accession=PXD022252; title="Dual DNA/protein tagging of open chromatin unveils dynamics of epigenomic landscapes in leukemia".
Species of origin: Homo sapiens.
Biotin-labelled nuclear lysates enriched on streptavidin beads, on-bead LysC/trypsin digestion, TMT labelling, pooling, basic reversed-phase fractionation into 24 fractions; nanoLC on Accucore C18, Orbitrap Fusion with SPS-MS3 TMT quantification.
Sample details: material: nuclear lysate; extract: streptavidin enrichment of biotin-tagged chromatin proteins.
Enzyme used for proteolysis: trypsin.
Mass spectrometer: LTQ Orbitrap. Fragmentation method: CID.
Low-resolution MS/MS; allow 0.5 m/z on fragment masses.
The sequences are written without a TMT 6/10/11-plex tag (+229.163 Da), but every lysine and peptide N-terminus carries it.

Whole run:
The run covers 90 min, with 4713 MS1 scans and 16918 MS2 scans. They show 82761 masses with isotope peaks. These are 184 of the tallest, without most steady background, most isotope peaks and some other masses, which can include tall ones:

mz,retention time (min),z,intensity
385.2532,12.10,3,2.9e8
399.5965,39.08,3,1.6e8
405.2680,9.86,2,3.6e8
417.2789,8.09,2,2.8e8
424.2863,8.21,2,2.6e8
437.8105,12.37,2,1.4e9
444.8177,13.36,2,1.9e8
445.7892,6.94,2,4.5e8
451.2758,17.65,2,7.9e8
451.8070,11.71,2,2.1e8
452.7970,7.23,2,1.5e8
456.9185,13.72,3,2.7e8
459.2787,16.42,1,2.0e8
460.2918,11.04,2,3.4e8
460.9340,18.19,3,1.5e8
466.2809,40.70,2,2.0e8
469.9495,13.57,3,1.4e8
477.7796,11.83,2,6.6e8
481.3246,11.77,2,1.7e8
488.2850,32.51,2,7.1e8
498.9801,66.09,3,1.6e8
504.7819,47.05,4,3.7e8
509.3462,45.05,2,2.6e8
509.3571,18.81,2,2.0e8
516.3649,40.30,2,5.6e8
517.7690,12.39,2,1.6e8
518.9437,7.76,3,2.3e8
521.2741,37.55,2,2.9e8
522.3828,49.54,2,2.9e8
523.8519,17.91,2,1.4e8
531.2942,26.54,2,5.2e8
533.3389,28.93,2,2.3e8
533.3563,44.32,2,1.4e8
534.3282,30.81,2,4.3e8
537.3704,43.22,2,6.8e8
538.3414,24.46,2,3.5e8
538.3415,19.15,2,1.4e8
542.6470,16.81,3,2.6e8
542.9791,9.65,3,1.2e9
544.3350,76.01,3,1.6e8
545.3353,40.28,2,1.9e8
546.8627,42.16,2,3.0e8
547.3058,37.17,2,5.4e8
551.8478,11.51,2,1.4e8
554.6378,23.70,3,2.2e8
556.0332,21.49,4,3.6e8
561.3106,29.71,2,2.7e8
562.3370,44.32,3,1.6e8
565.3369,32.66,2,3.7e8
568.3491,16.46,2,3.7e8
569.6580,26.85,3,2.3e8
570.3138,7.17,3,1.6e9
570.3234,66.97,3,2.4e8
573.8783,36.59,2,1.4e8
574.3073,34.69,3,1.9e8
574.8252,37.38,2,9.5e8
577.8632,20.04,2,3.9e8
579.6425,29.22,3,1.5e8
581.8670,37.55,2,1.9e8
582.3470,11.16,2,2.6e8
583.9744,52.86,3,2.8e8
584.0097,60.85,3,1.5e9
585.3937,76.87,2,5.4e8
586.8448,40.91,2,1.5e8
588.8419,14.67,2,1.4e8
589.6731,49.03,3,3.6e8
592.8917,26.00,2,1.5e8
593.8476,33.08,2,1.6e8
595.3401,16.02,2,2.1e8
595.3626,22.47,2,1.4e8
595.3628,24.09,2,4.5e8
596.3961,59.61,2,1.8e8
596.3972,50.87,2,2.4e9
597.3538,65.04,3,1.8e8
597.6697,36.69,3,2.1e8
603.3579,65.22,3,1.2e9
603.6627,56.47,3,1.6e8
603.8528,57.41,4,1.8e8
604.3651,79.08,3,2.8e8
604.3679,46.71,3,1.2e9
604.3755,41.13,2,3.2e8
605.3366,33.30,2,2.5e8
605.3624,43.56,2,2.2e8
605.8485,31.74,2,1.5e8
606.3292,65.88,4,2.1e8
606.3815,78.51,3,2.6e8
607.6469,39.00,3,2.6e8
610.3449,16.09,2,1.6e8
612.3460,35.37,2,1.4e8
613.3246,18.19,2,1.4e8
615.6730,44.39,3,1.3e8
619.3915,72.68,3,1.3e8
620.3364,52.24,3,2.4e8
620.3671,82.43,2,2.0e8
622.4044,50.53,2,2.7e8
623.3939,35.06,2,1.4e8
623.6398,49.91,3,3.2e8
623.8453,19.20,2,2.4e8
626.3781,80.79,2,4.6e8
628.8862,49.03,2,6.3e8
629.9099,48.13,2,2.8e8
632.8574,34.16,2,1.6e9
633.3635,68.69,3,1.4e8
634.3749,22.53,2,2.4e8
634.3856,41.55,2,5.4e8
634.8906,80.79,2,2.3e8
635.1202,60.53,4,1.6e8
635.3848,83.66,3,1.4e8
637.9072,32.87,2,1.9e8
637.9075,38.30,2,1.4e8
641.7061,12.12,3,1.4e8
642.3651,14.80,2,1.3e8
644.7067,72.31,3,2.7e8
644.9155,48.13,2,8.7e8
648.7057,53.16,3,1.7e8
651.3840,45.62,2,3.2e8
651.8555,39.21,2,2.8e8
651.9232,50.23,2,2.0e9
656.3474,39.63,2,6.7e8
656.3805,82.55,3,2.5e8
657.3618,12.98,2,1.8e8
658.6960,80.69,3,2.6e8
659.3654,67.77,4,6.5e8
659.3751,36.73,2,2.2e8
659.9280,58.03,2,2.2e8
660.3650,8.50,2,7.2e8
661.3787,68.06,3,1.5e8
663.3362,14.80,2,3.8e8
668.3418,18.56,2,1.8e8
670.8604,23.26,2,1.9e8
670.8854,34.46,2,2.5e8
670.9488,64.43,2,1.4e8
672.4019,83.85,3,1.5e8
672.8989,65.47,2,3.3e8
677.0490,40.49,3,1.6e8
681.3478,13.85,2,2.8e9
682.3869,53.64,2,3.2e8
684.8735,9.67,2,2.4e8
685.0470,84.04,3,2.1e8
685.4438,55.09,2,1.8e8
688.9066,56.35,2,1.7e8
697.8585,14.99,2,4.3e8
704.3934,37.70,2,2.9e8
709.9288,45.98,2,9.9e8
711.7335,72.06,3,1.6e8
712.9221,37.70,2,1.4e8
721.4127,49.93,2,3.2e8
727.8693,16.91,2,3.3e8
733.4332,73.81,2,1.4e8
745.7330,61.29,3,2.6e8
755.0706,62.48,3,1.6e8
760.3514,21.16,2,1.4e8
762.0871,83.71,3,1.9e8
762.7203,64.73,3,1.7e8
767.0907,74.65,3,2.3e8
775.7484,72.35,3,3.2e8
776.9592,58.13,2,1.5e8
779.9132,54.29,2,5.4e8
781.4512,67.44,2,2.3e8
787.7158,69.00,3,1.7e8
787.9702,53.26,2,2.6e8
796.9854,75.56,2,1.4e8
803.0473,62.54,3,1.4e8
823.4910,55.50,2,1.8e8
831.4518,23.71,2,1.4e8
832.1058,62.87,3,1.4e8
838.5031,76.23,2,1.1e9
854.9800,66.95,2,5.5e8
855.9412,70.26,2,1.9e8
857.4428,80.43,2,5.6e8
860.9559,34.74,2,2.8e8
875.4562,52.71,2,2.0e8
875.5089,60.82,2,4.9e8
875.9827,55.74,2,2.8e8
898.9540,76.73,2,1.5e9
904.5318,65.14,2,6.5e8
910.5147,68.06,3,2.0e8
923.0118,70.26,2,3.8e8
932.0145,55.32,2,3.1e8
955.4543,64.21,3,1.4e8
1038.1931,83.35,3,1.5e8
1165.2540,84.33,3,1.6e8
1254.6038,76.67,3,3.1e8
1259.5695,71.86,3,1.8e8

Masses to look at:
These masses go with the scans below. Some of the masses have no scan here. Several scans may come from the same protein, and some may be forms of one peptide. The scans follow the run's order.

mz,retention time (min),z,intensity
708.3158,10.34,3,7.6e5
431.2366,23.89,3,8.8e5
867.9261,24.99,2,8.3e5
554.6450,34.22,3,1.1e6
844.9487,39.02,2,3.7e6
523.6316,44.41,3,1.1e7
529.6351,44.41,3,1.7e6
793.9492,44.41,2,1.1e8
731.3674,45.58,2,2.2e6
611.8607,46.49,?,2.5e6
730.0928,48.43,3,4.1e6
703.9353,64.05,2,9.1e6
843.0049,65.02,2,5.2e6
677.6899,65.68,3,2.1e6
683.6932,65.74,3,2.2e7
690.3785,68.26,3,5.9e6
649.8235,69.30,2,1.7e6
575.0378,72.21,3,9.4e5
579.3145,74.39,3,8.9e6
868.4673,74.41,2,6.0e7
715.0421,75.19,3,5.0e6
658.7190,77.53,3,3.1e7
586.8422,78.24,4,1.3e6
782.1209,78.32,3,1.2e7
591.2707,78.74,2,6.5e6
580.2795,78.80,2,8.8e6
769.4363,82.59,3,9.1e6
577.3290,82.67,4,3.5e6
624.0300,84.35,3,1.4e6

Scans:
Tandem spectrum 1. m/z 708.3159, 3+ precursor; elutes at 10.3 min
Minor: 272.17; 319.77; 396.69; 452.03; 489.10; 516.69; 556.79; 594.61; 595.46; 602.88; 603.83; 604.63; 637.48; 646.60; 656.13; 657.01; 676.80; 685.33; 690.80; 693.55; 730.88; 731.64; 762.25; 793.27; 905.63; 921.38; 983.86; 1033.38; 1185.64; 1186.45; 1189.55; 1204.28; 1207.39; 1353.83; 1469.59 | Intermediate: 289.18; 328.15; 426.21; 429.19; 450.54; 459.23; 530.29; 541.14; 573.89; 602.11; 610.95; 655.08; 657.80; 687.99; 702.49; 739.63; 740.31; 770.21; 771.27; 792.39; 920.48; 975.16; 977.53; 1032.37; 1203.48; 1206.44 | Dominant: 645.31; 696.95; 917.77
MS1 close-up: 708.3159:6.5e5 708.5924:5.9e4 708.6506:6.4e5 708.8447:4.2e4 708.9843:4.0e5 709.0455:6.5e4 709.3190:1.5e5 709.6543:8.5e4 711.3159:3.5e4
Peptide matches:
- QATDFQGNDFDNDHNR [confident]
Protein: Protein SSX1 (SSX1, Q16384)
Interpreted peaks:
mz,ion
272.17,y(2)-NH3+
289.18,y(2)+
328.15,y(5)++
396.69,b(5)++
426.21,y(3)+
429.19,b(2)+
459.23,y(7)++
516.69,y(8)++
530.29,b(3)+
541.14,y(4)+
573.89,y(9)++
602.11,y(10)++
645.31,b(4)+
702.49,prec-H2O+++
730.88,y(12)-H2O++
739.63,y(12)++
770.21,y(6)+
771.27,y(6)+ M+1
792.39,b(5)+
793.27,b(5)+ M+1
917.77,b(14)++
920.48,b(6)+
921.38,b(6)+ M+1
975.16,b(15)++
977.53,b(7)+
1032.37,y(8)+
1033.38,y(8)+ M+1
1186.45,y(10)-NH3+
1189.55,b(9)-NH3+
1203.48,y(10)+
1204.28,y(10)+ M+1
1206.44,b(9)+
1207.39,b(9)+ M+1

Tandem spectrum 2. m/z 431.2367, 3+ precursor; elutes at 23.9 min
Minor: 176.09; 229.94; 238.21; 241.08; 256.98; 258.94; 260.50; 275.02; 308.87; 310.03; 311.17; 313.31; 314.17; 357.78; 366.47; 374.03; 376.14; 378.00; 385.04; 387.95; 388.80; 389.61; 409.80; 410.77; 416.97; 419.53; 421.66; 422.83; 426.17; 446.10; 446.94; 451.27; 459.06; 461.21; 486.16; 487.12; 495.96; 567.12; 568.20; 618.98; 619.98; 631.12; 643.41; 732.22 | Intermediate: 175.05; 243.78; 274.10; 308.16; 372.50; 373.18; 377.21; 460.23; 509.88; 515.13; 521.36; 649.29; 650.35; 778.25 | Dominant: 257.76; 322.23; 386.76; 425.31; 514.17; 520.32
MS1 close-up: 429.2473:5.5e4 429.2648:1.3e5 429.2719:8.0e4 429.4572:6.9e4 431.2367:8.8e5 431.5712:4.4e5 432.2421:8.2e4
Peptide matches:
- FHEEFVVR [confident]
Protein: RNA-binding protein FXR1 (FXR1, P51114)
Interpreted peaks:
mz,ion
175.05,y(1)+
257.76,b(2)++
274.10,y(2)+
322.23,b(3)++
373.18,y(3)+
374.03,y(3)+ M+1
377.21,b(1)+
386.76,b(4)++
425.31,prec-H2O+++
460.23,b(5)++
509.88,b(6)++
514.17,b(2)+
515.13,b(2)+ M+1
520.32,y(4)+
521.36,y(4)+ M+1
643.41,b(3)+
649.29,y(5)+
650.35,y(5)+ M+1
778.25,y(6)+

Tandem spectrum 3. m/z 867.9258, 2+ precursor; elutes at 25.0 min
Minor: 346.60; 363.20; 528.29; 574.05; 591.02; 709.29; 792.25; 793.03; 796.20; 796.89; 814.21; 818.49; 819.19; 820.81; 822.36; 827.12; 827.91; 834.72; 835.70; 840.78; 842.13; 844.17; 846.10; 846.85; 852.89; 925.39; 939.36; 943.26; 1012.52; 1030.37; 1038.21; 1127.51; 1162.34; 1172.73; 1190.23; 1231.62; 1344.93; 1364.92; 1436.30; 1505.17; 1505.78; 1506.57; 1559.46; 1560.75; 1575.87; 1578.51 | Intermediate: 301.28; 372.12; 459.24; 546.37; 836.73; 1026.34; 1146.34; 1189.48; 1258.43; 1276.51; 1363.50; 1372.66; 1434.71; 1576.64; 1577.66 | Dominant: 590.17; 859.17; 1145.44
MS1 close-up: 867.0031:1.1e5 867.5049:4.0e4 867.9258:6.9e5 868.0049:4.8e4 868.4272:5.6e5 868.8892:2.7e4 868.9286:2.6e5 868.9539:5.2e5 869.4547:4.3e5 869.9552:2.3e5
Peptide matches:
- AASSYSFSDLNSTR [confident]
Protein: Emerin (EMD, P50402)
Interpreted peaks:
mz,ion
301.28,b(1)+
363.20,y(3)+
372.12,b(2)+
459.24,b(3)+
528.29,b(4)-H2O+
546.37,b(4)+
590.17,y(5)+
591.02,y(5)+ M+1
709.29,b(5)+
792.25,y(7)+
796.20,b(6)+
859.17,prec-H2O++
925.39,b(7)-H2O+
939.36,y(8)+
943.26,b(7)+
1012.52,b(8)-H2O+
1026.34,y(9)+
1030.37,b(8)+
1127.51,b(9)-H2O+
1145.44,b(9)+
1146.34,b(9)+ M+1
1189.48,y(10)+
1258.43,b(10)+ or y(11)-H2O+
1276.51,y(11)+
1363.50,y(12)+
1372.66,b(11)+
1434.71,y(13)+
1560.75,b(13)+

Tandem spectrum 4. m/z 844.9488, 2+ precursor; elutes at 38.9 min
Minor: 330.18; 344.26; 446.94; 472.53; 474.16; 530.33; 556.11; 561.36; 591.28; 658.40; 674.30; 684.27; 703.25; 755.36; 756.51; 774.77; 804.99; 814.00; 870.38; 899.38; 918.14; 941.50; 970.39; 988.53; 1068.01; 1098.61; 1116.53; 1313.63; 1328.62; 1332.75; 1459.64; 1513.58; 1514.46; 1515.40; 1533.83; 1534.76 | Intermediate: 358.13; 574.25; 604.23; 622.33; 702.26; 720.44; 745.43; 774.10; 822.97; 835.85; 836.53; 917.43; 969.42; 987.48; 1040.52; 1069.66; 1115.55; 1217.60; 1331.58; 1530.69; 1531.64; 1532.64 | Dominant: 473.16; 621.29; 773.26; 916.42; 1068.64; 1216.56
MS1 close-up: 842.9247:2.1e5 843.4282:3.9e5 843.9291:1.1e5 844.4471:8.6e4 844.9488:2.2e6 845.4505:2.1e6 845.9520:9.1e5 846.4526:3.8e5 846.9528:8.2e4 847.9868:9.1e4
Peptide matches:
- QDTQAPVVPYWR [confident]
Protein: Nuclear pore complex protein Nup205 (NUP205, Q92621)
Interpreted peaks:
mz,ion
330.18,a(1)+
358.13,b(1)+
473.16,b(2)+
474.16,b(2)+ M+1
556.11,b(3)-H2O+
574.25,b(3)+
604.23,y(4)-NH3+
621.29,y(4)+
622.33,y(4)+ M+1
674.30,a(4)+
684.27,b(4)-H2O+
702.26,b(4)+
720.44,y(5)+
745.43,a(5)+
755.36,b(5)-H2O+
773.26,b(5)+
774.10,b(5)+ M+1
835.85,prec-H2O++
870.38,b(6)+
899.38,y(7)-NH3+
916.42,y(7)+
917.43,y(7)+ M+1
941.50,a(7)+
969.42,b(7)+
987.48,y(8)+
988.53,y(8)+ M+1
1040.52,a(8)+
1068.64,b(8)+
1069.66,b(8)+ M+1
1098.61,y(9)-NH3+
1115.55,y(9)+
1116.53,y(9)+ M+1
1216.56,y(10)+
1217.60,y(10)+ M+1
1313.63,y(11)-H2O+
1328.62,b(10)+
1331.58,y(11)+
1332.75,y(11)+ M+1

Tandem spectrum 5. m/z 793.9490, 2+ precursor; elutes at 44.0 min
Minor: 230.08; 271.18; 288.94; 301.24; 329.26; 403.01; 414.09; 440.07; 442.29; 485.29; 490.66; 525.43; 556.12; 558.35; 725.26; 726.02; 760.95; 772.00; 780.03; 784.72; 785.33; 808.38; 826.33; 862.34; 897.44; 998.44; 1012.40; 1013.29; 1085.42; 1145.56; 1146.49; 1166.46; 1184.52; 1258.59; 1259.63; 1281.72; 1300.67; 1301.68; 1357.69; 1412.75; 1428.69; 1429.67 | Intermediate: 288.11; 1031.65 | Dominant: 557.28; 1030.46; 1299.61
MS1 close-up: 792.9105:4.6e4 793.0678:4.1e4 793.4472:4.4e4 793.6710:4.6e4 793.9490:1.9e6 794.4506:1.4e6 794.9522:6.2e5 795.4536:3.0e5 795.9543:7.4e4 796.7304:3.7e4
Peptide matches:
- VIDPATATSVDLR [confident]
Protein: T-complex protein 1 subunit delta (CCT4, P50991)
Interpreted peaks:
mz,ion
288.11,y(2)+
301.24,a(1)+
329.26,b(1)+
442.29,b(2)+
557.28,b(3)+
558.35,b(3)+ M+1
784.72,prec-H2O++
808.38,b(6)-H2O+
897.44,b(7)+
1030.46,y(10)+
1031.65,y(10)+ M+1
1145.56,y(11)+
1146.49,y(11)+ M+1
1258.59,y(12)+
1259.63,y(12)+ M+1
1299.61,b(11)+
1300.67,b(11)+ M+1
1412.75,b(12)+

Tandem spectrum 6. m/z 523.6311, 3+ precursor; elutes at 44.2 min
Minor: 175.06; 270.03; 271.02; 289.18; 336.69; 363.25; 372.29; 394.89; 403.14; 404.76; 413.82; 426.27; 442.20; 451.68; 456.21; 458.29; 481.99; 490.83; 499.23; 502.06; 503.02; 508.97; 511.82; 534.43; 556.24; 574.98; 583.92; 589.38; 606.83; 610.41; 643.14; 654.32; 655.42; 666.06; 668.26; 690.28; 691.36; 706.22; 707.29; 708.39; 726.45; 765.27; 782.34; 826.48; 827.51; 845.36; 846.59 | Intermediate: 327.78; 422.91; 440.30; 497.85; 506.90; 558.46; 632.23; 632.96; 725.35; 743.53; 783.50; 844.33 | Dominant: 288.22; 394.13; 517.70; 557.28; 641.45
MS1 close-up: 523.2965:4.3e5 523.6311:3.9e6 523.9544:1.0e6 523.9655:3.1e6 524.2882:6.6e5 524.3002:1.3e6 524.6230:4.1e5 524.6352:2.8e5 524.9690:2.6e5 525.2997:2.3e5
Compared with scan 5, the neutral mass is about 18.01 Da lighter. The peaks in common include that scan's b(2)+, b(3)+ and y(2)+.
Peptide matches:
- VIDPATAT[-18.0106]SVDLR [likely]
Protein: T-complex protein 1 subunit delta (CCT4, P50991), if the peptide is right
Interpreted peaks:
mz,ion
175.06,y(1)+
288.22,y(2)+
327.78,y(6)-H2O++ or b(4)++
336.69,y(6)++
372.29,y(7)++
403.14,y(3)+
404.76,b(6)-H2O++
413.82,b(6)++ or y(8)-H2O++
422.91,y(8)++
440.30,b(7)-H2O++
442.20,b(2)+
490.83,b(8)++
497.85,y(10)-H2O++
506.90,y(10)++
517.70,prec-H2O+++
534.43,b(9)++
557.28,b(3)+
558.46,b(3)+ M+1
574.98,b(10)-H2O++
583.92,b(10)++
589.38,y(5)+
632.23,b(11)-H2O++
641.45,b(11)++
725.35,b(5)+
726.45,b(5)+ M+1
743.53,y(7)+
826.48,b(6)+
827.51,b(6)+ M+1
844.33,y(8)+
845.36,y(8)+ M+1

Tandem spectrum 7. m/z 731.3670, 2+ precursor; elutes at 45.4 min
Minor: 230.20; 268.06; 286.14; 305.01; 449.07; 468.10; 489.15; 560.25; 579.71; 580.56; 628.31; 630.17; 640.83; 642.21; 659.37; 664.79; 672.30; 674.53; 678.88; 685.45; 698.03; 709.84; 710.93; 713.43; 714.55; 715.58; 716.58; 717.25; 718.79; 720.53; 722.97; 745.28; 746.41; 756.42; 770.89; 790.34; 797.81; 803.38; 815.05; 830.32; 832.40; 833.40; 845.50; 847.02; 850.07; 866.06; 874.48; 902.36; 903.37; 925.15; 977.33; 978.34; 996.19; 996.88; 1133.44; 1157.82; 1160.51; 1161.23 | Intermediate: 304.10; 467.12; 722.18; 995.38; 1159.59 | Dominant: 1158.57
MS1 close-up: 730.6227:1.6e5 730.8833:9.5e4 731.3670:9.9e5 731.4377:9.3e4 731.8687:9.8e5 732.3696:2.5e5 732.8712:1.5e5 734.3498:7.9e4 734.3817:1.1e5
Peptide matches:
- SSLDLSYYPTS [confident]
Protein: Emerin (EMD, P50402)
Interpreted peaks:
mz,ion
286.14,y(3)-H2O+
304.10,y(3)+
467.12,y(4)+
468.10,y(4)+ M+1
489.15,a(3)+
717.25,y(6)+
722.18,prec-H2O++
745.28,b(5)+
746.41,b(5)+ M+1
832.40,b(6)+
833.40,b(6)+ M+1
995.38,b(7)+
996.19,b(7)+ M+1
1158.57,b(8)+
1159.59,b(8)+ M+1

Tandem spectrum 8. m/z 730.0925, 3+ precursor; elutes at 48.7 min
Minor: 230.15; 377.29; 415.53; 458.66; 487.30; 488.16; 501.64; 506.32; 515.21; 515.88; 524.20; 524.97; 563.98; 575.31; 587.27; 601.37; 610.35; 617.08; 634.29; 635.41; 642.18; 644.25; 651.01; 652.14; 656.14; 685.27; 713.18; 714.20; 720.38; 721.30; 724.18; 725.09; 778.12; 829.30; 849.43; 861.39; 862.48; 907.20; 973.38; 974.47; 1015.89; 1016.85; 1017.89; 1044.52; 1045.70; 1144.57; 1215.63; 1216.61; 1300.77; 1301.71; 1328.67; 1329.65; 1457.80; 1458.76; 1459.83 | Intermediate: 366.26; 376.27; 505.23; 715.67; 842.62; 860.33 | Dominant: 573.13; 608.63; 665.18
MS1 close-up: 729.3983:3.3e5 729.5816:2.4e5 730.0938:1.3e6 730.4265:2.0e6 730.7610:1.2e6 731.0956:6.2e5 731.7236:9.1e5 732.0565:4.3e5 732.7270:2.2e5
Peptide matches:
- KLESLDALEPEEK [confident]
Protein: Kinesin-like protein KIF22 (KIF22, Q14807)
Interpreted peaks:
mz,ion
366.26,y(4)++
376.27,y(1)+
377.29,y(1)+ M+1
458.66,b(4)++
505.23,y(2)+
506.32,y(2)+ M+1
515.21,b(5)++
563.98,b(6)-H2O++
573.13,b(6)++
608.63,b(7)++
634.29,y(3)+
635.41,y(3)+ M+1
665.18,b(8)++
714.20,y(4)-NH3+
720.38,b(9)-H2O++
724.18,prec-H2O+++
842.62,b(11)++
860.33,y(5)+
861.39,y(5)+ M+1
907.20,b(12)++
973.38,y(6)+
1044.52,y(7)+
1045.70,y(7)+ M+1
1215.63,b(7)+
1216.61,b(7)+ M+1
1328.67,b(8)+
1329.65,b(8)+ M+1
1457.80,b(9)+

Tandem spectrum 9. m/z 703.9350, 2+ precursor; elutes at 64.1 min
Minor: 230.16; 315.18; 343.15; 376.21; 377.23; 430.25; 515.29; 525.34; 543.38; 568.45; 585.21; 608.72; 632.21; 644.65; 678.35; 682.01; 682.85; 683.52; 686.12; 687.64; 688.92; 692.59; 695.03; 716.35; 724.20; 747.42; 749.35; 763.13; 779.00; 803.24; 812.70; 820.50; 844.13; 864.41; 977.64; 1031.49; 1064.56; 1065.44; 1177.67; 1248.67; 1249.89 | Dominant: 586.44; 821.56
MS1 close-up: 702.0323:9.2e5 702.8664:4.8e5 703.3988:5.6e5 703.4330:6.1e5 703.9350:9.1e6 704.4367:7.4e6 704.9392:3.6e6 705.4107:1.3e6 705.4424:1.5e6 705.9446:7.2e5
Peptide matches:
- ISIYDPLK [confident]
Protein: Bromodomain and PHD finger-containing protein 3 (BRPF3, Q9ULD4)
Interpreted peaks:
mz,ion
315.18,a(1)+
343.15,b(1)+
376.21,y(1)+
377.23,y(1)+ M+1
430.25,b(2)+
515.29,a(3)+
543.38,b(3)+
586.44,y(3)+
683.52,y(4)-H2O+
695.03,prec-H2O++
821.56,b(5)+
864.41,y(5)+
977.64,y(6)+
1031.49,b(7)+
1064.56,y(7)+
1065.44,y(7)+ M+1

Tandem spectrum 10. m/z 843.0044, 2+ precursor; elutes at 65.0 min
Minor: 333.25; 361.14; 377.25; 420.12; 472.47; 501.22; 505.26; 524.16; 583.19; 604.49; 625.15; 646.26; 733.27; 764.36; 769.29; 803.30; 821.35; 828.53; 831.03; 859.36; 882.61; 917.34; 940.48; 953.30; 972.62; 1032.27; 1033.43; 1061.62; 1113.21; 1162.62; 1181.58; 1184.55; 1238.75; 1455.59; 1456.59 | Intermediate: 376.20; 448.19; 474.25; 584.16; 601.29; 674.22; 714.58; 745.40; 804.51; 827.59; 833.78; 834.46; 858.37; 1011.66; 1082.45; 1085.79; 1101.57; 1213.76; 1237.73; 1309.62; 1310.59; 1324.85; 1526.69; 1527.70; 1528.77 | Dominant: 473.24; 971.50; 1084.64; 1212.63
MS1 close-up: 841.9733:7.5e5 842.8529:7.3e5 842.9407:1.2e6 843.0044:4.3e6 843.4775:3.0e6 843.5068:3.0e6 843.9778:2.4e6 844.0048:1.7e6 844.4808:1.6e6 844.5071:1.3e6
Peptide matches:
- MSPEALILQPK [confident]
Protein: TBC1 domain family member 22A (TBC1D22A, Q8WUA7)
Interpreted peaks:
mz,ion
333.25,a(1)+
361.14,b(1)+
376.20,y(1)+
377.25,y(1)+ M+1
420.12,a(2)+
448.19,b(2)+
473.24,y(2)+
474.25,y(2)+ M+1
601.29,y(3)+
646.26,a(4)+
674.22,b(4)+
714.58,y(4)+
745.40,b(5)+
827.59,y(5)+
828.53,y(5)+ M+1
833.78,prec-H2O++
858.37,b(6)+
859.36,b(6)+ M+1
940.48,y(6)+
971.50,b(7)+
972.62,b(7)+ M+1
1011.66,y(7)+
1084.64,b(8)+
1085.79,b(8)+ M+1
1212.63,b(9)+
1213.76,b(9)+ M+1
1237.73,y(9)+
1238.75,y(9)+ M+1
1309.62,b(10)+
1310.59,b(10)+ M+1
1324.85,y(10)+

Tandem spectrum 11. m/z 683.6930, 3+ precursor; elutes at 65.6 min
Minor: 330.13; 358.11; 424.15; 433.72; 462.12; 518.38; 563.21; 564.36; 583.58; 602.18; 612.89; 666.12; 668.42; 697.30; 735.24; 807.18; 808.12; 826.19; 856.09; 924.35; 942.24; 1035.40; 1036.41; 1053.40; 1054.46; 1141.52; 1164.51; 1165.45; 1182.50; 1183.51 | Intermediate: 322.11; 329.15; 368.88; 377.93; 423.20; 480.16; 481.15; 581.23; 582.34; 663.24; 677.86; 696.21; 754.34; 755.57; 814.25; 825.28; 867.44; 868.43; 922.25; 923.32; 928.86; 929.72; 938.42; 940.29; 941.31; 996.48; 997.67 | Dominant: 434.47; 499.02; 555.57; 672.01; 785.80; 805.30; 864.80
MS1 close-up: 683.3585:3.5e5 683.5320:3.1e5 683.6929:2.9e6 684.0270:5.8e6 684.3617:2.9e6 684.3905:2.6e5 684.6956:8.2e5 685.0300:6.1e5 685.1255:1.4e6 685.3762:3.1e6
Peptide matches:
- VPGVTAIELDEDTGTFR [confident]
Protein: RNA-binding protein FXR1 (FXR1, P51114)
Interpreted peaks:
mz,ion
322.11,y(2)+
329.15,b(1)+
423.20,y(3)+
424.15,y(3)+ M+1
480.16,y(4)+
481.15,y(4)+ M+1
499.02,b(8)++
555.57,b(9)++
563.21,y(5)-H2O+
581.23,y(5)+
582.34,b(4)+
612.89,b(10)++
668.42,b(11)-H2O++
696.21,y(6)+
697.30,y(6)+ M+1
754.34,b(6)+
785.80,b(13)++
807.18,y(7)-H2O+
808.12,y(7)-H2O+ M+1
814.25,b(14)++
825.28,y(7)+
826.19,y(7)+ M+1
864.80,b(15)++
867.44,b(7)+
928.86,b(16)-H2O++
938.42,b(16)++
940.29,y(8)+
941.31,y(8)+ M+1
996.48,b(8)+
1035.40,y(9)-H2O+
1053.40,y(9)+
1164.51,y(10)-H2O+
1182.50,y(10)+
1183.51,y(10)+ M+1

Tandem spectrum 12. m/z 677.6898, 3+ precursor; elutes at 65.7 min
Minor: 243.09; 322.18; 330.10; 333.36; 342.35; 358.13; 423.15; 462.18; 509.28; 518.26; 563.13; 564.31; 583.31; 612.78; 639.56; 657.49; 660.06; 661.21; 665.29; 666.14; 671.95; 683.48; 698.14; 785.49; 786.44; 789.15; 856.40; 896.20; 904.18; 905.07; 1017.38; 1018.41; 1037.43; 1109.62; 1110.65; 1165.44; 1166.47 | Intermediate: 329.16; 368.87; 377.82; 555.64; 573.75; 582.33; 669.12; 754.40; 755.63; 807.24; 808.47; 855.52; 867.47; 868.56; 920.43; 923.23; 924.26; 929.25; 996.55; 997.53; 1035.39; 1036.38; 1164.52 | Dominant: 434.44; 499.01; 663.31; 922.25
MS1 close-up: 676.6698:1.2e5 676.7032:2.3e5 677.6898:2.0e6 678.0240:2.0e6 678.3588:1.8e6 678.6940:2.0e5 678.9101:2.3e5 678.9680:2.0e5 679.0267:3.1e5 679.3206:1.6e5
Compared with scan 11, the neutral mass is about 18.01 Da lighter. The peaks in common include that scan's b(6)+, b(7)+, b(8)+, b(8)++, b(9)++, b(10)++, b(13)++ and y(2)+. Moved by the same mass, divided by the ion's charge: scan 11's b(15)++ to 855.52, b(16)++ to 929.25, y(4)+ to 462.18, y(5)+ to 563.13, y(7)+ to 807.24.
Peptide matches:
- VPGVTAIELDEDTGT[-18.0106]FR [likely]
- VPGVTAIELDEDT[-18.0106]GTFR [unlikely]
These differ only in where the modification sits.
Protein: RNA-binding protein FXR1 (FXR1, P51114)
Interpreted peaks under the best match:
mz,ion
322.18,y(2)+
329.16,b(1)+
377.82,b(6)++
434.44,b(7)++
462.18,y(4)+
499.01,b(8)++
509.28,y(9)-H2O++
518.26,y(9)++
555.64,b(9)++
563.13,y(5)+
573.75,y(10)-H2O++
582.33,b(4)+
612.78,b(10)++
661.21,y(6)-NH3+
665.29,b(5)-H2O+
671.95,prec-H2O+++
683.48,b(5)+
754.40,b(6)+
785.49,b(13)++
807.24,y(7)+
855.52,b(15)++
867.47,b(7)+
920.43,b(16)-H2O++ or b(16)-NH3++
922.25,y(8)+
923.23,y(8)+ M+1
929.25,b(16)++
996.55,b(8)+
1017.38,y(9)-H2O+
1035.39,y(9)+
1036.38,y(9)+ M+1
1109.62,b(9)+
1164.52,y(10)+
1165.44,y(10)+ M+1

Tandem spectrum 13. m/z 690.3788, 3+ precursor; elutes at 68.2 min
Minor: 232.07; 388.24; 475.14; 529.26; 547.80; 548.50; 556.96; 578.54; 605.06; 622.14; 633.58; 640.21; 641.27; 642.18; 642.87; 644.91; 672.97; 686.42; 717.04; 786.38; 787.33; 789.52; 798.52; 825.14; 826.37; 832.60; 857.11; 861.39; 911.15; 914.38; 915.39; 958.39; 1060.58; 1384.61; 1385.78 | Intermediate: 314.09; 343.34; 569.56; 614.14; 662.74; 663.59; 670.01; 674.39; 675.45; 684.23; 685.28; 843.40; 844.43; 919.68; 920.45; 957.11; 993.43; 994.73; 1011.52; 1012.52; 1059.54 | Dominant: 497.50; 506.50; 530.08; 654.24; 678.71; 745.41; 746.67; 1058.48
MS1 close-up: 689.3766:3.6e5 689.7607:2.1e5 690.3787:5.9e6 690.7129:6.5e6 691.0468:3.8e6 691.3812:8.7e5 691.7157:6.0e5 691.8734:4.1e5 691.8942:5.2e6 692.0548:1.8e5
Peptide matches:
- LSLMAPDTPAGTPLSGVGR [confident]
Protein: Bromodomain and PHD finger-containing protein 3 (BRPF3, Q9ULD4)
Interpreted peaks:
mz,ion
232.07,y(2)+
314.09,y(3)-NH3+
343.34,y(7)++ or b(1)+
388.24,y(4)+
475.14,y(5)+
506.50,y(11)++
547.80,y(12)-H2O++
556.96,y(12)++
578.54,b(9)++
614.14,y(13)++ or b(10)++
662.74,y(14)++
674.39,b(4)+
685.28,y(7)+
686.42,y(7)+ M+1
745.41,b(5)+
786.38,y(8)+
787.33,y(8)+ M+1
832.60,b(15)-H2O++
843.40,y(9)+
844.43,y(9)+ M+1
914.38,y(10)+
919.68,b(17)++
1011.52,y(11)+
1058.48,b(8)+
1059.54,b(8)+ M+1
1384.61,b(12)+
1385.78,b(12)+ M+1

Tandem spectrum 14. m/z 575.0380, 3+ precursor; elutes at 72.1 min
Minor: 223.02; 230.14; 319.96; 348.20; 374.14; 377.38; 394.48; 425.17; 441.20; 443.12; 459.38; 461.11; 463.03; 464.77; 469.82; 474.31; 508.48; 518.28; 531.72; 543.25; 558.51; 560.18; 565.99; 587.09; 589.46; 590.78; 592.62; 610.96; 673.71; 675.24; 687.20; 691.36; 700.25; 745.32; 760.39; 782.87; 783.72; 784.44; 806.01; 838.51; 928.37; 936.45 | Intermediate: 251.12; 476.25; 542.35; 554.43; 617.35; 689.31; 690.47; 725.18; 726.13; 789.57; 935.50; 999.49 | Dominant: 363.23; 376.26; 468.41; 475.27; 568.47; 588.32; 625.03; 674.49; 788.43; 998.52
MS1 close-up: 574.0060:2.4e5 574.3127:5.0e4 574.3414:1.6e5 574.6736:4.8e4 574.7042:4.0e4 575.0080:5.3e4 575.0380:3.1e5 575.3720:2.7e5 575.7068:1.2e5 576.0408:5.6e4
Peptide matches:
- AGAIFVPIHLVK [confident]
Protein: Uncharacterized protein C15orf39 (C15orf39, Q6ZRI6)
Interpreted peaks:
mz,ion
363.23,y(4)++
376.26,y(1)+
377.38,y(1)+ M+1
468.41,y(6)++
475.27,y(2)+
476.25,y(2)+ M+1
542.35,b(4)+
543.25,b(4)+ M+1
568.47,b(9)++
588.32,y(3)+
589.46,y(3)+ M+1
625.03,b(10)++
674.49,b(11)++
689.31,b(5)+
690.47,b(5)+ M+1
788.43,b(6)+
789.57,b(6)+ M+1
838.51,y(5)+
935.50,y(6)+
936.45,y(6)+ M+1
998.52,b(8)+
999.49,b(8)+ M+1

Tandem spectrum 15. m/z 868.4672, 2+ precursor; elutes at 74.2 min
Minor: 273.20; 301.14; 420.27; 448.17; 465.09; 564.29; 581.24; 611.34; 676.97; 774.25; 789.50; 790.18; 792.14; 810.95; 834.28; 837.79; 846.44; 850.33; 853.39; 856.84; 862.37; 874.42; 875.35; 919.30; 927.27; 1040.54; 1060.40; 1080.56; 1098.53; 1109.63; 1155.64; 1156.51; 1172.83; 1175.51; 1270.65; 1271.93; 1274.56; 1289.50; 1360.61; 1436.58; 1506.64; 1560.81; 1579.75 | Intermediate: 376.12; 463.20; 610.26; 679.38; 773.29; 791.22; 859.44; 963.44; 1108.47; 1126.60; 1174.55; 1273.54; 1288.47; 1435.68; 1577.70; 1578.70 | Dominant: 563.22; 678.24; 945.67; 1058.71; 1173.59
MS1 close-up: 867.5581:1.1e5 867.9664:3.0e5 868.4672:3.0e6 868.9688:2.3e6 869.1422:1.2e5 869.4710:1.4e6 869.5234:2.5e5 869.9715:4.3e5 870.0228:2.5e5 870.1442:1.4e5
Peptide matches:
- AFDDIATYFSK [confident]
Protein: Protein SSX1 (SSX1, Q16384)
Interpreted peaks:
mz,ion
273.20,a(1)+
301.14,b(1)+
376.12,y(1)+
420.27,a(2)+
448.17,b(2)+
463.20,y(2)+
563.22,b(3)+
564.29,b(3)+ M+1
610.26,y(3)+
611.34,y(3)+ M+1
678.24,b(4)+
679.38,b(4)+ M+1
773.29,y(4)+ or b(5)-H2O+
791.22,b(5)+
792.14,b(5)+ M+1
834.28,a(6)+
859.44,prec-H2O++
862.37,b(6)+
874.42,y(5)+
875.35,y(5)+ M+1
945.67,y(6)+
963.44,b(7)+
1040.54,y(7)-H2O+
1058.71,y(7)+
1098.53,a(8)+
1108.47,b(8)-H2O+
1109.63,b(8)-H2O+ M+1
1126.60,b(8)+
1155.64,y(8)-H2O+
1156.51,y(8)-NH3+
1173.59,y(8)+
1174.55,y(8)+ M+1
1270.65,y(9)-H2O+
1273.54,b(9)+
1274.56,b(9)+ M+1
1288.47,y(9)+
1289.50,y(9)+ M+1
1360.61,b(10)+
1435.68,y(10)+
1436.58,y(10)+ M+1

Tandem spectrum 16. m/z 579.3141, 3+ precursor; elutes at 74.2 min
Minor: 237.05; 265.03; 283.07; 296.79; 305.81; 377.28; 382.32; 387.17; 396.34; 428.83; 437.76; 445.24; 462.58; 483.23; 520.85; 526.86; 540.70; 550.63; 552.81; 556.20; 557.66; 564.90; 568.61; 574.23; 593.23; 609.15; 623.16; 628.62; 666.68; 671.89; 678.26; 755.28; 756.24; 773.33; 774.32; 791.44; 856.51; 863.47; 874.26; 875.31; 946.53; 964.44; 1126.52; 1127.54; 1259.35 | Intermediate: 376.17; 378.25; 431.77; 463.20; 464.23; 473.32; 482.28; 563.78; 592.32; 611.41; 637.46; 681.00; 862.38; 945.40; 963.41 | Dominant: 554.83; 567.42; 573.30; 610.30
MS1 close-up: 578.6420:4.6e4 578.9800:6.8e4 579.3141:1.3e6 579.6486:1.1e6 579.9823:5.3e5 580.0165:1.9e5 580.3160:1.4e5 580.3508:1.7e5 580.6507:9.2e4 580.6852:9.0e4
Same neutral mass as scan 15, at another charge and at about the same time. Recurring here: that scan's b(5)+, b(6)+, b(7)+, b(8)+, y(1)+, y(2)+, y(3)+ and y(6)+.
Peptide matches:
- AFDDIATYFSK [confident]
Protein: Protein SSX1 (SSX1, Q16384)
Interpreted peaks:
mz,ion
305.81,y(3)++
376.17,y(1)+
377.28,y(1)+ M+1
396.34,b(5)++
428.83,y(5)-H2O++
431.77,b(6)++
437.76,y(5)++
463.20,y(2)+
473.32,y(6)++ or b(7)-H2O++
482.28,b(7)++
520.85,y(7)-H2O++
554.83,b(8)-H2O++
563.78,b(8)++
573.30,prec-H2O+++
592.32,y(3)-H2O+
610.30,y(3)+
611.41,y(3)+ M+1
637.46,b(9)++
678.26,b(4)+
681.00,b(10)++
755.28,y(4)-H2O+
756.24,y(4)-H2O+ M+1
773.33,y(4)+
774.32,y(4)+ M+1
791.44,b(5)+
862.38,b(6)+
863.47,b(6)+ M+1
945.40,y(6)+
946.53,y(6)+ M+1
963.41,b(7)+
964.44,b(7)+ M+1
1126.52,b(8)+
1127.54,b(8)+ M+1

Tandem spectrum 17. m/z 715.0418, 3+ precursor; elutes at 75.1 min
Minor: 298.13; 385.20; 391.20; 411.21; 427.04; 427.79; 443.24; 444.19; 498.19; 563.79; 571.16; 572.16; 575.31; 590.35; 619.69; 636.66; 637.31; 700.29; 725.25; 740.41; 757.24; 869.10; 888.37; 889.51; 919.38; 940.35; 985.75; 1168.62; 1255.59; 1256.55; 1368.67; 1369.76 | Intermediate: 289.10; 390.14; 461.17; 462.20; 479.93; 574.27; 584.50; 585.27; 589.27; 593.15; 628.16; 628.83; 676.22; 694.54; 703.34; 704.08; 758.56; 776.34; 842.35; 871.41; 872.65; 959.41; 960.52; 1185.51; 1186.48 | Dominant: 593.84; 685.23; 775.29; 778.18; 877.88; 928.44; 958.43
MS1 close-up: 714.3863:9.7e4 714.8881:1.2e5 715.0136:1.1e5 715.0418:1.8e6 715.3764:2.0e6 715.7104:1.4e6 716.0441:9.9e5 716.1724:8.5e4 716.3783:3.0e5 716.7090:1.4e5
Peptide matches:
- VNMPSLSPAELWQATNR [confident]
Protein: Probable proline--tRNA ligase, mitochondrial (PARS2, Q7L3T8)
Interpreted peaks:
mz,ion
289.10,y(2)+
390.14,y(3)+
391.20,y(3)+ M+1
443.24,b(2)+
461.17,y(4)+
462.20,y(4)+ M+1
479.93,b(7)++
563.79,b(9)++
571.16,y(5)-H2O+
572.16,y(5)-NH3+
574.27,b(3)+
575.31,b(3)+ M+1
589.27,y(5)+
590.35,y(5)+ M+1
593.15,y(10)++
637.31,y(11)++
685.23,b(11)++
740.41,b(5)-H2O+
757.24,y(6)-H2O+
775.29,y(6)+
776.34,y(6)+ M+1
778.18,b(12)++
871.41,b(6)+
877.88,b(14)++
888.37,y(7)+
928.44,b(15)++
940.35,b(7)-H2O+
958.43,b(7)+
959.41,b(7)+ M+1
1185.51,y(10)+
1186.48,y(10)+ M+1
1255.59,b(10)+
1256.55,b(10)+ M+1
1368.67,b(11)+
1369.76,b(11)+ M+1

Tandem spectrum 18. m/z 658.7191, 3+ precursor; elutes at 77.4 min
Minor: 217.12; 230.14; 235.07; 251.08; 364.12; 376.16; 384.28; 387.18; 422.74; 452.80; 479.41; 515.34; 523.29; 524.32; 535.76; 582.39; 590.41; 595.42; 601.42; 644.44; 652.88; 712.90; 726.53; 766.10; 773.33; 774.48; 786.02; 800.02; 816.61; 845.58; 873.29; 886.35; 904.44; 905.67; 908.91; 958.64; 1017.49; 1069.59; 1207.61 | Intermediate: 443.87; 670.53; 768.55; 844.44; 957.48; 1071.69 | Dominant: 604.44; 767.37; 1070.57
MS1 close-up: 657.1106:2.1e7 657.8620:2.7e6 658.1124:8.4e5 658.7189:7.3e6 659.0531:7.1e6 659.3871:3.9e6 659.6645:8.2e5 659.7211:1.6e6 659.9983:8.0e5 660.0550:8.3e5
Peptide matches:
- ITAEEALLHPFFK [confident]
Protein: Cell division cycle 7-related protein kinase (CDC7, O00311)
Interpreted peaks:
mz,ion
376.16,y(1)+
384.28,y(4)++
387.18,b(5)++
422.74,b(6)++
443.87,y(5)-H2O++ or y(9)+++
452.80,y(5)++
479.41,b(7)++
523.29,y(2)+
524.32,y(2)+ M+1
601.42,y(8)++
604.44,b(9)++
670.53,y(3)+
726.53,b(11)++
766.10,y(11)++
767.37,y(4)+
768.55,y(4)+ M+1
773.33,b(5)+
774.48,b(5)+ M+1
800.02,b(12)++
816.61,y(12)++
844.44,b(6)+
845.58,b(6)+ M+1
904.44,y(5)+
957.48,b(7)+
958.64,b(7)+ M+1
1070.57,b(8)+
1071.69,b(8)+ M+1
1207.61,b(9)+

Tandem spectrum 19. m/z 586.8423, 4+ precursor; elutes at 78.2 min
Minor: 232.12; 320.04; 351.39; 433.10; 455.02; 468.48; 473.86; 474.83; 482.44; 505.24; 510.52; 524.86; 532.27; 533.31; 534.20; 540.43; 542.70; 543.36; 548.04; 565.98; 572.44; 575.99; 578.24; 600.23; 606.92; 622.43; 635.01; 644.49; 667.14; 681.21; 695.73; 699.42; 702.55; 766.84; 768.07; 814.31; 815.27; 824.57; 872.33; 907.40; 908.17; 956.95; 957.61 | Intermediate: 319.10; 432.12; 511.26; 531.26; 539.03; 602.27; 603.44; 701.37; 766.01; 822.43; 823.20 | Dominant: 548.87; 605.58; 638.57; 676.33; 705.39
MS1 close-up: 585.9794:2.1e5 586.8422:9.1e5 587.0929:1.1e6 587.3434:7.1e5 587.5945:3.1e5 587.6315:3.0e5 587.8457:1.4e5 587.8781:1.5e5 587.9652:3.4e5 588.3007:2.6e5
Peptide matches:
- IHQIELIPNDQLVAVISGR [confident]
Protein: Serine/threonine-protein kinase MRCK alpha (CDC42BPA, Q5VT25)
Interpreted peaks:
mz,ion
232.12,y(2)+
319.10,y(3)+
432.12,y(4)+
433.10,y(4)+ M+1
531.26,y(5)+
532.27,y(5)+ M+1
539.03,b(7)++
602.27,y(6)+
603.44,y(6)+ M+1
644.49,b(9)++
701.37,y(7)+
702.55,y(7)+ M+1
766.01,b(11)++
822.43,b(12)++ or a(5)+
907.40,b(14)++

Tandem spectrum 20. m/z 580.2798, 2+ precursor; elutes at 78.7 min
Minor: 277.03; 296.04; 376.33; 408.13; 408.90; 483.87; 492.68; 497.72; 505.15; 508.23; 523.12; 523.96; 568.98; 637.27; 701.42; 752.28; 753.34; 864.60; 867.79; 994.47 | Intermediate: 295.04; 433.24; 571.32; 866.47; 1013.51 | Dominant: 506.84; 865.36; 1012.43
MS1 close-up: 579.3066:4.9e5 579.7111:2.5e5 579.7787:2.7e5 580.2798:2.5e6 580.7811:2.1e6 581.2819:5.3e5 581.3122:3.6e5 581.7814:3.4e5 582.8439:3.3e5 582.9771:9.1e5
Peptide matches:
- MFEDLFE [confident]
Protein: General transcription factor IIE subunit 1 (GTF2E1, P29083)
Interpreted peaks:
mz,ion
277.03,y(2)-H2O+
295.04,y(2)+
408.13,y(3)+
505.15,y(4)-H2O+
508.23,b(2)+
571.32,prec-H2O++
637.27,b(3)+
752.28,b(4)+
753.34,b(4)+ M+1
865.36,b(5)+
866.47,b(5)+ M+1
994.47,b(6)-H2O+
1012.43,b(6)+
1013.51,b(6)+ M+1

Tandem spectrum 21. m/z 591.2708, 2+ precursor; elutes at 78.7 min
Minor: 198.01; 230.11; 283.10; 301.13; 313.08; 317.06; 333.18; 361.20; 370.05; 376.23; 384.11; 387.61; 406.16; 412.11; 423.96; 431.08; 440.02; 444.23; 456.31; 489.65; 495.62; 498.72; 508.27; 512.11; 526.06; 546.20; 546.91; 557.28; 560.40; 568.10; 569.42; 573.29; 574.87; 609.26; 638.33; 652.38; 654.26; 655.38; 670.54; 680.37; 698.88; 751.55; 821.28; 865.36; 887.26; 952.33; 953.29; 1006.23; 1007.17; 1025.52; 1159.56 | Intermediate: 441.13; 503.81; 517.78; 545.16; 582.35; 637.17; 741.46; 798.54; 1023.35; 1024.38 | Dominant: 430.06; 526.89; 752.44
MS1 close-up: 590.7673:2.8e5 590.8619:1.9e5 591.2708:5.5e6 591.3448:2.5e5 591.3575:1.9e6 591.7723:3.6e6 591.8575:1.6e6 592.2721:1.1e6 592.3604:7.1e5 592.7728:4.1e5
Against scan 20, the neutral mass is about 21.98 Da heavier. The peaks in common include scan 20's b(2)+, b(3)+, b(4)+ and b(5)+. Moved by the same mass: that scan's y(2)+ to 317.06, y(3)+ to 430.06.
Peptide matches:
- MFEDLFE plus a sodium ion in place of a proton (+21.982 Da), site not determined [probable]
Protein: General transcription factor IIE subunit 1 (GTF2E1, P29083)
Interpreted peaks:
mz,ion
317.06,y(2)+
361.20,b(1)+
412.11,y(3)-H2O+
430.06,y(3)+
431.08,y(3)+ M+1
508.27,b(2)+
545.16,y(4)+
546.20,y(4)+ M+1
582.35,prec-H2O++
609.26,a(3)+
637.17,b(3)+
638.33,b(3)+ M+1
752.44,b(4)+
821.28,y(6)+
865.36,b(5)+

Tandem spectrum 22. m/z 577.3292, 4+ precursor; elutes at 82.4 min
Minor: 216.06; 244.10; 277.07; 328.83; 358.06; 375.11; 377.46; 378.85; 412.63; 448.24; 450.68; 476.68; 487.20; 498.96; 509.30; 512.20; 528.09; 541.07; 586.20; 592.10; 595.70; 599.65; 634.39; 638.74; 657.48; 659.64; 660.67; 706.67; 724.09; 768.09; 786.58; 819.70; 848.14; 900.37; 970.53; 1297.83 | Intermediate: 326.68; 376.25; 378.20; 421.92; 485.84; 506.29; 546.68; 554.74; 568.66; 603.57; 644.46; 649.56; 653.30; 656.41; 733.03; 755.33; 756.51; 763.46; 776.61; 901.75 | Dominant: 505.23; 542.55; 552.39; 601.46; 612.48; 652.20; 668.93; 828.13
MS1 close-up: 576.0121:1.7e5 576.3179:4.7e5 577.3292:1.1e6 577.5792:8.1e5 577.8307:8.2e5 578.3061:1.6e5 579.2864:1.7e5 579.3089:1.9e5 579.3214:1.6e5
Peptide matches:
- VLTLVSQIDVNNEFEK [confident]
Protein: Nuclear pore complex protein Nup205 (NUP205, Q92621)
Interpreted peaks:
mz,ion
326.68,y(3)++
376.25,y(1)+
378.20,b(5)++
421.92,b(6)++
448.24,y(5)++
485.84,b(7)++
487.20,y(2)-H2O+
505.23,y(2)+
506.29,y(2)+ M+1
542.55,b(8)++
554.74,y(7)++
603.57,y(8)-H2O++ or y(8)-NH3++
612.48,y(8)++
634.39,y(3)-H2O+
649.56,b(10)++
652.20,y(3)+
653.30,y(3)+ M+1
656.41,b(4)+
657.48,b(4)+ M+1
668.93,y(9)++
733.03,y(10)++
755.33,b(5)+
756.51,b(5)+ M+1
763.46,b(12)++
776.61,y(11)++
828.13,b(13)++
901.75,b(14)++
970.53,b(7)+
1297.83,b(10)+

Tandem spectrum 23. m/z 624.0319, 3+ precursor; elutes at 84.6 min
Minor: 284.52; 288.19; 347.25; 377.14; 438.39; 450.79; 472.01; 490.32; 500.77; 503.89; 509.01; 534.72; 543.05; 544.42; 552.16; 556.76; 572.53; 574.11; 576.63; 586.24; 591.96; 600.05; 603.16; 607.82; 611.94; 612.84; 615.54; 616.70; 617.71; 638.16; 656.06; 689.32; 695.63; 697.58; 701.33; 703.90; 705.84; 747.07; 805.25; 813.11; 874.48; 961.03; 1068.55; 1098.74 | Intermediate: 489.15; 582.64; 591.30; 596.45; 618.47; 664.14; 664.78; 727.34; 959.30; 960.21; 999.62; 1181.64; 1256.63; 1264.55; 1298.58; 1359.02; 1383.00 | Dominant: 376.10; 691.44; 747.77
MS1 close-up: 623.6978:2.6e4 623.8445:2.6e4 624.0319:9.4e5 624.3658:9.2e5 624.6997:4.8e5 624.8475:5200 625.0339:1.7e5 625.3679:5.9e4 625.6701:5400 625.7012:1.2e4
Peptide matches: unassigned

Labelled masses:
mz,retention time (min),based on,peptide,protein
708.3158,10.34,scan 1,QATDFQGNDFDNDHNR,SSX1
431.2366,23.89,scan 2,FHEEFVVR,FXR1
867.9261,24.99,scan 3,AASSYSFSDLNSTR,EMD
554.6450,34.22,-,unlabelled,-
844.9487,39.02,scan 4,QDTQAPVVPYWR,NUP205
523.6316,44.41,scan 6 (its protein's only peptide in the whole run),VIDPATAT[-18.0106]SVDLR (uncertain),"CCT4, if the peptide is right (rests on one peptide)"
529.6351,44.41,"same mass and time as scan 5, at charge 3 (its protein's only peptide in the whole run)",VIDPATATSVDLR,CCT4 (rests on one peptide)
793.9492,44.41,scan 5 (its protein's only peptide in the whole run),VIDPATATSVDLR,CCT4 (rests on one peptide)
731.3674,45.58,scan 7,SSLDLSYYPTS,EMD
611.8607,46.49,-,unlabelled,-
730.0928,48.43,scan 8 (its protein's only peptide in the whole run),KLESLDALEPEEK,KIF22 (rests on one peptide)
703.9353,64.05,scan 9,ISIYDPLK,BRPF3
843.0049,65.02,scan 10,MSPEALILQPK,TBC1D22A
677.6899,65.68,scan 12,VPGVTAIELDEDTGT[-18.0106]FR (site uncertain),FXR1
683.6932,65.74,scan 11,VPGVTAIELDEDTGTFR,FXR1
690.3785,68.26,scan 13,LSLMAPDTPAGTPLSGVGR,BRPF3
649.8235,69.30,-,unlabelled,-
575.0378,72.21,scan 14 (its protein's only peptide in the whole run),AGAIFVPIHLVK,C15orf39 (rests on one peptide)
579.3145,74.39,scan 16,AFDDIATYFSK,SSX1
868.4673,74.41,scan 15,AFDDIATYFSK,SSX1
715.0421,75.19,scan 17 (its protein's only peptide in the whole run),VNMPSLSPAELWQATNR,PARS2 (rests on one peptide)
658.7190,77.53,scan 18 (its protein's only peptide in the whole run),ITAEEALLHPFFK,CDC7 (rests on one peptide)
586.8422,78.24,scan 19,IHQIELIPNDQLVAVISGR,CDC42BPA
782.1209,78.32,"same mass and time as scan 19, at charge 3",IHQIELIPNDQLVAVISGR,CDC42BPA
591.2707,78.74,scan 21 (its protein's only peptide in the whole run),"MFEDLFE and a sodium ion in place of a proton (+21.982 Da), position not fixed by the fragments",GTF2E1 (rests on one peptide)
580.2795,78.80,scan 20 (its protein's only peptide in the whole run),MFEDLFE,GTF2E1 (rests on one peptide)
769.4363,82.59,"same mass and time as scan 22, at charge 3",VLTLVSQIDVNNEFEK,NUP205
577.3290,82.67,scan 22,VLTLVSQIDVNNEFEK,NUP205
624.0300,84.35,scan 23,unlabelled,-

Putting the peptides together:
- Scans 1, 15 and 16: 2 peptides of Protein SSX1 (SSX1, Q16384). These scans cover residues 24-34 and 75-90 of its 188 residues.
- Scans 2, 11 and 12: 2 peptides of RNA-binding protein FXR1 (FXR1, P51114). These scans cover residues 219-226 and 247-263 of its 621 residues.
- Scans 3 and 7: 2 peptides of Emerin (EMD, P50402). These scans cover residues 55-68 and 175-185 of its 254 residues.
- Scans 4 and 22: 2 peptides of Nuclear pore complex protein Nup205 (NUP205, Q92621). These scans cover residues 186-201 and 1797-1808 of its 2012 residues.
- Scans 9 and 13: 2 peptides of Bromodomain and PHD finger-containing protein 3 (BRPF3, Q9ULD4). These scans cover residues 52-59 and 907-925 of its 1205 residues.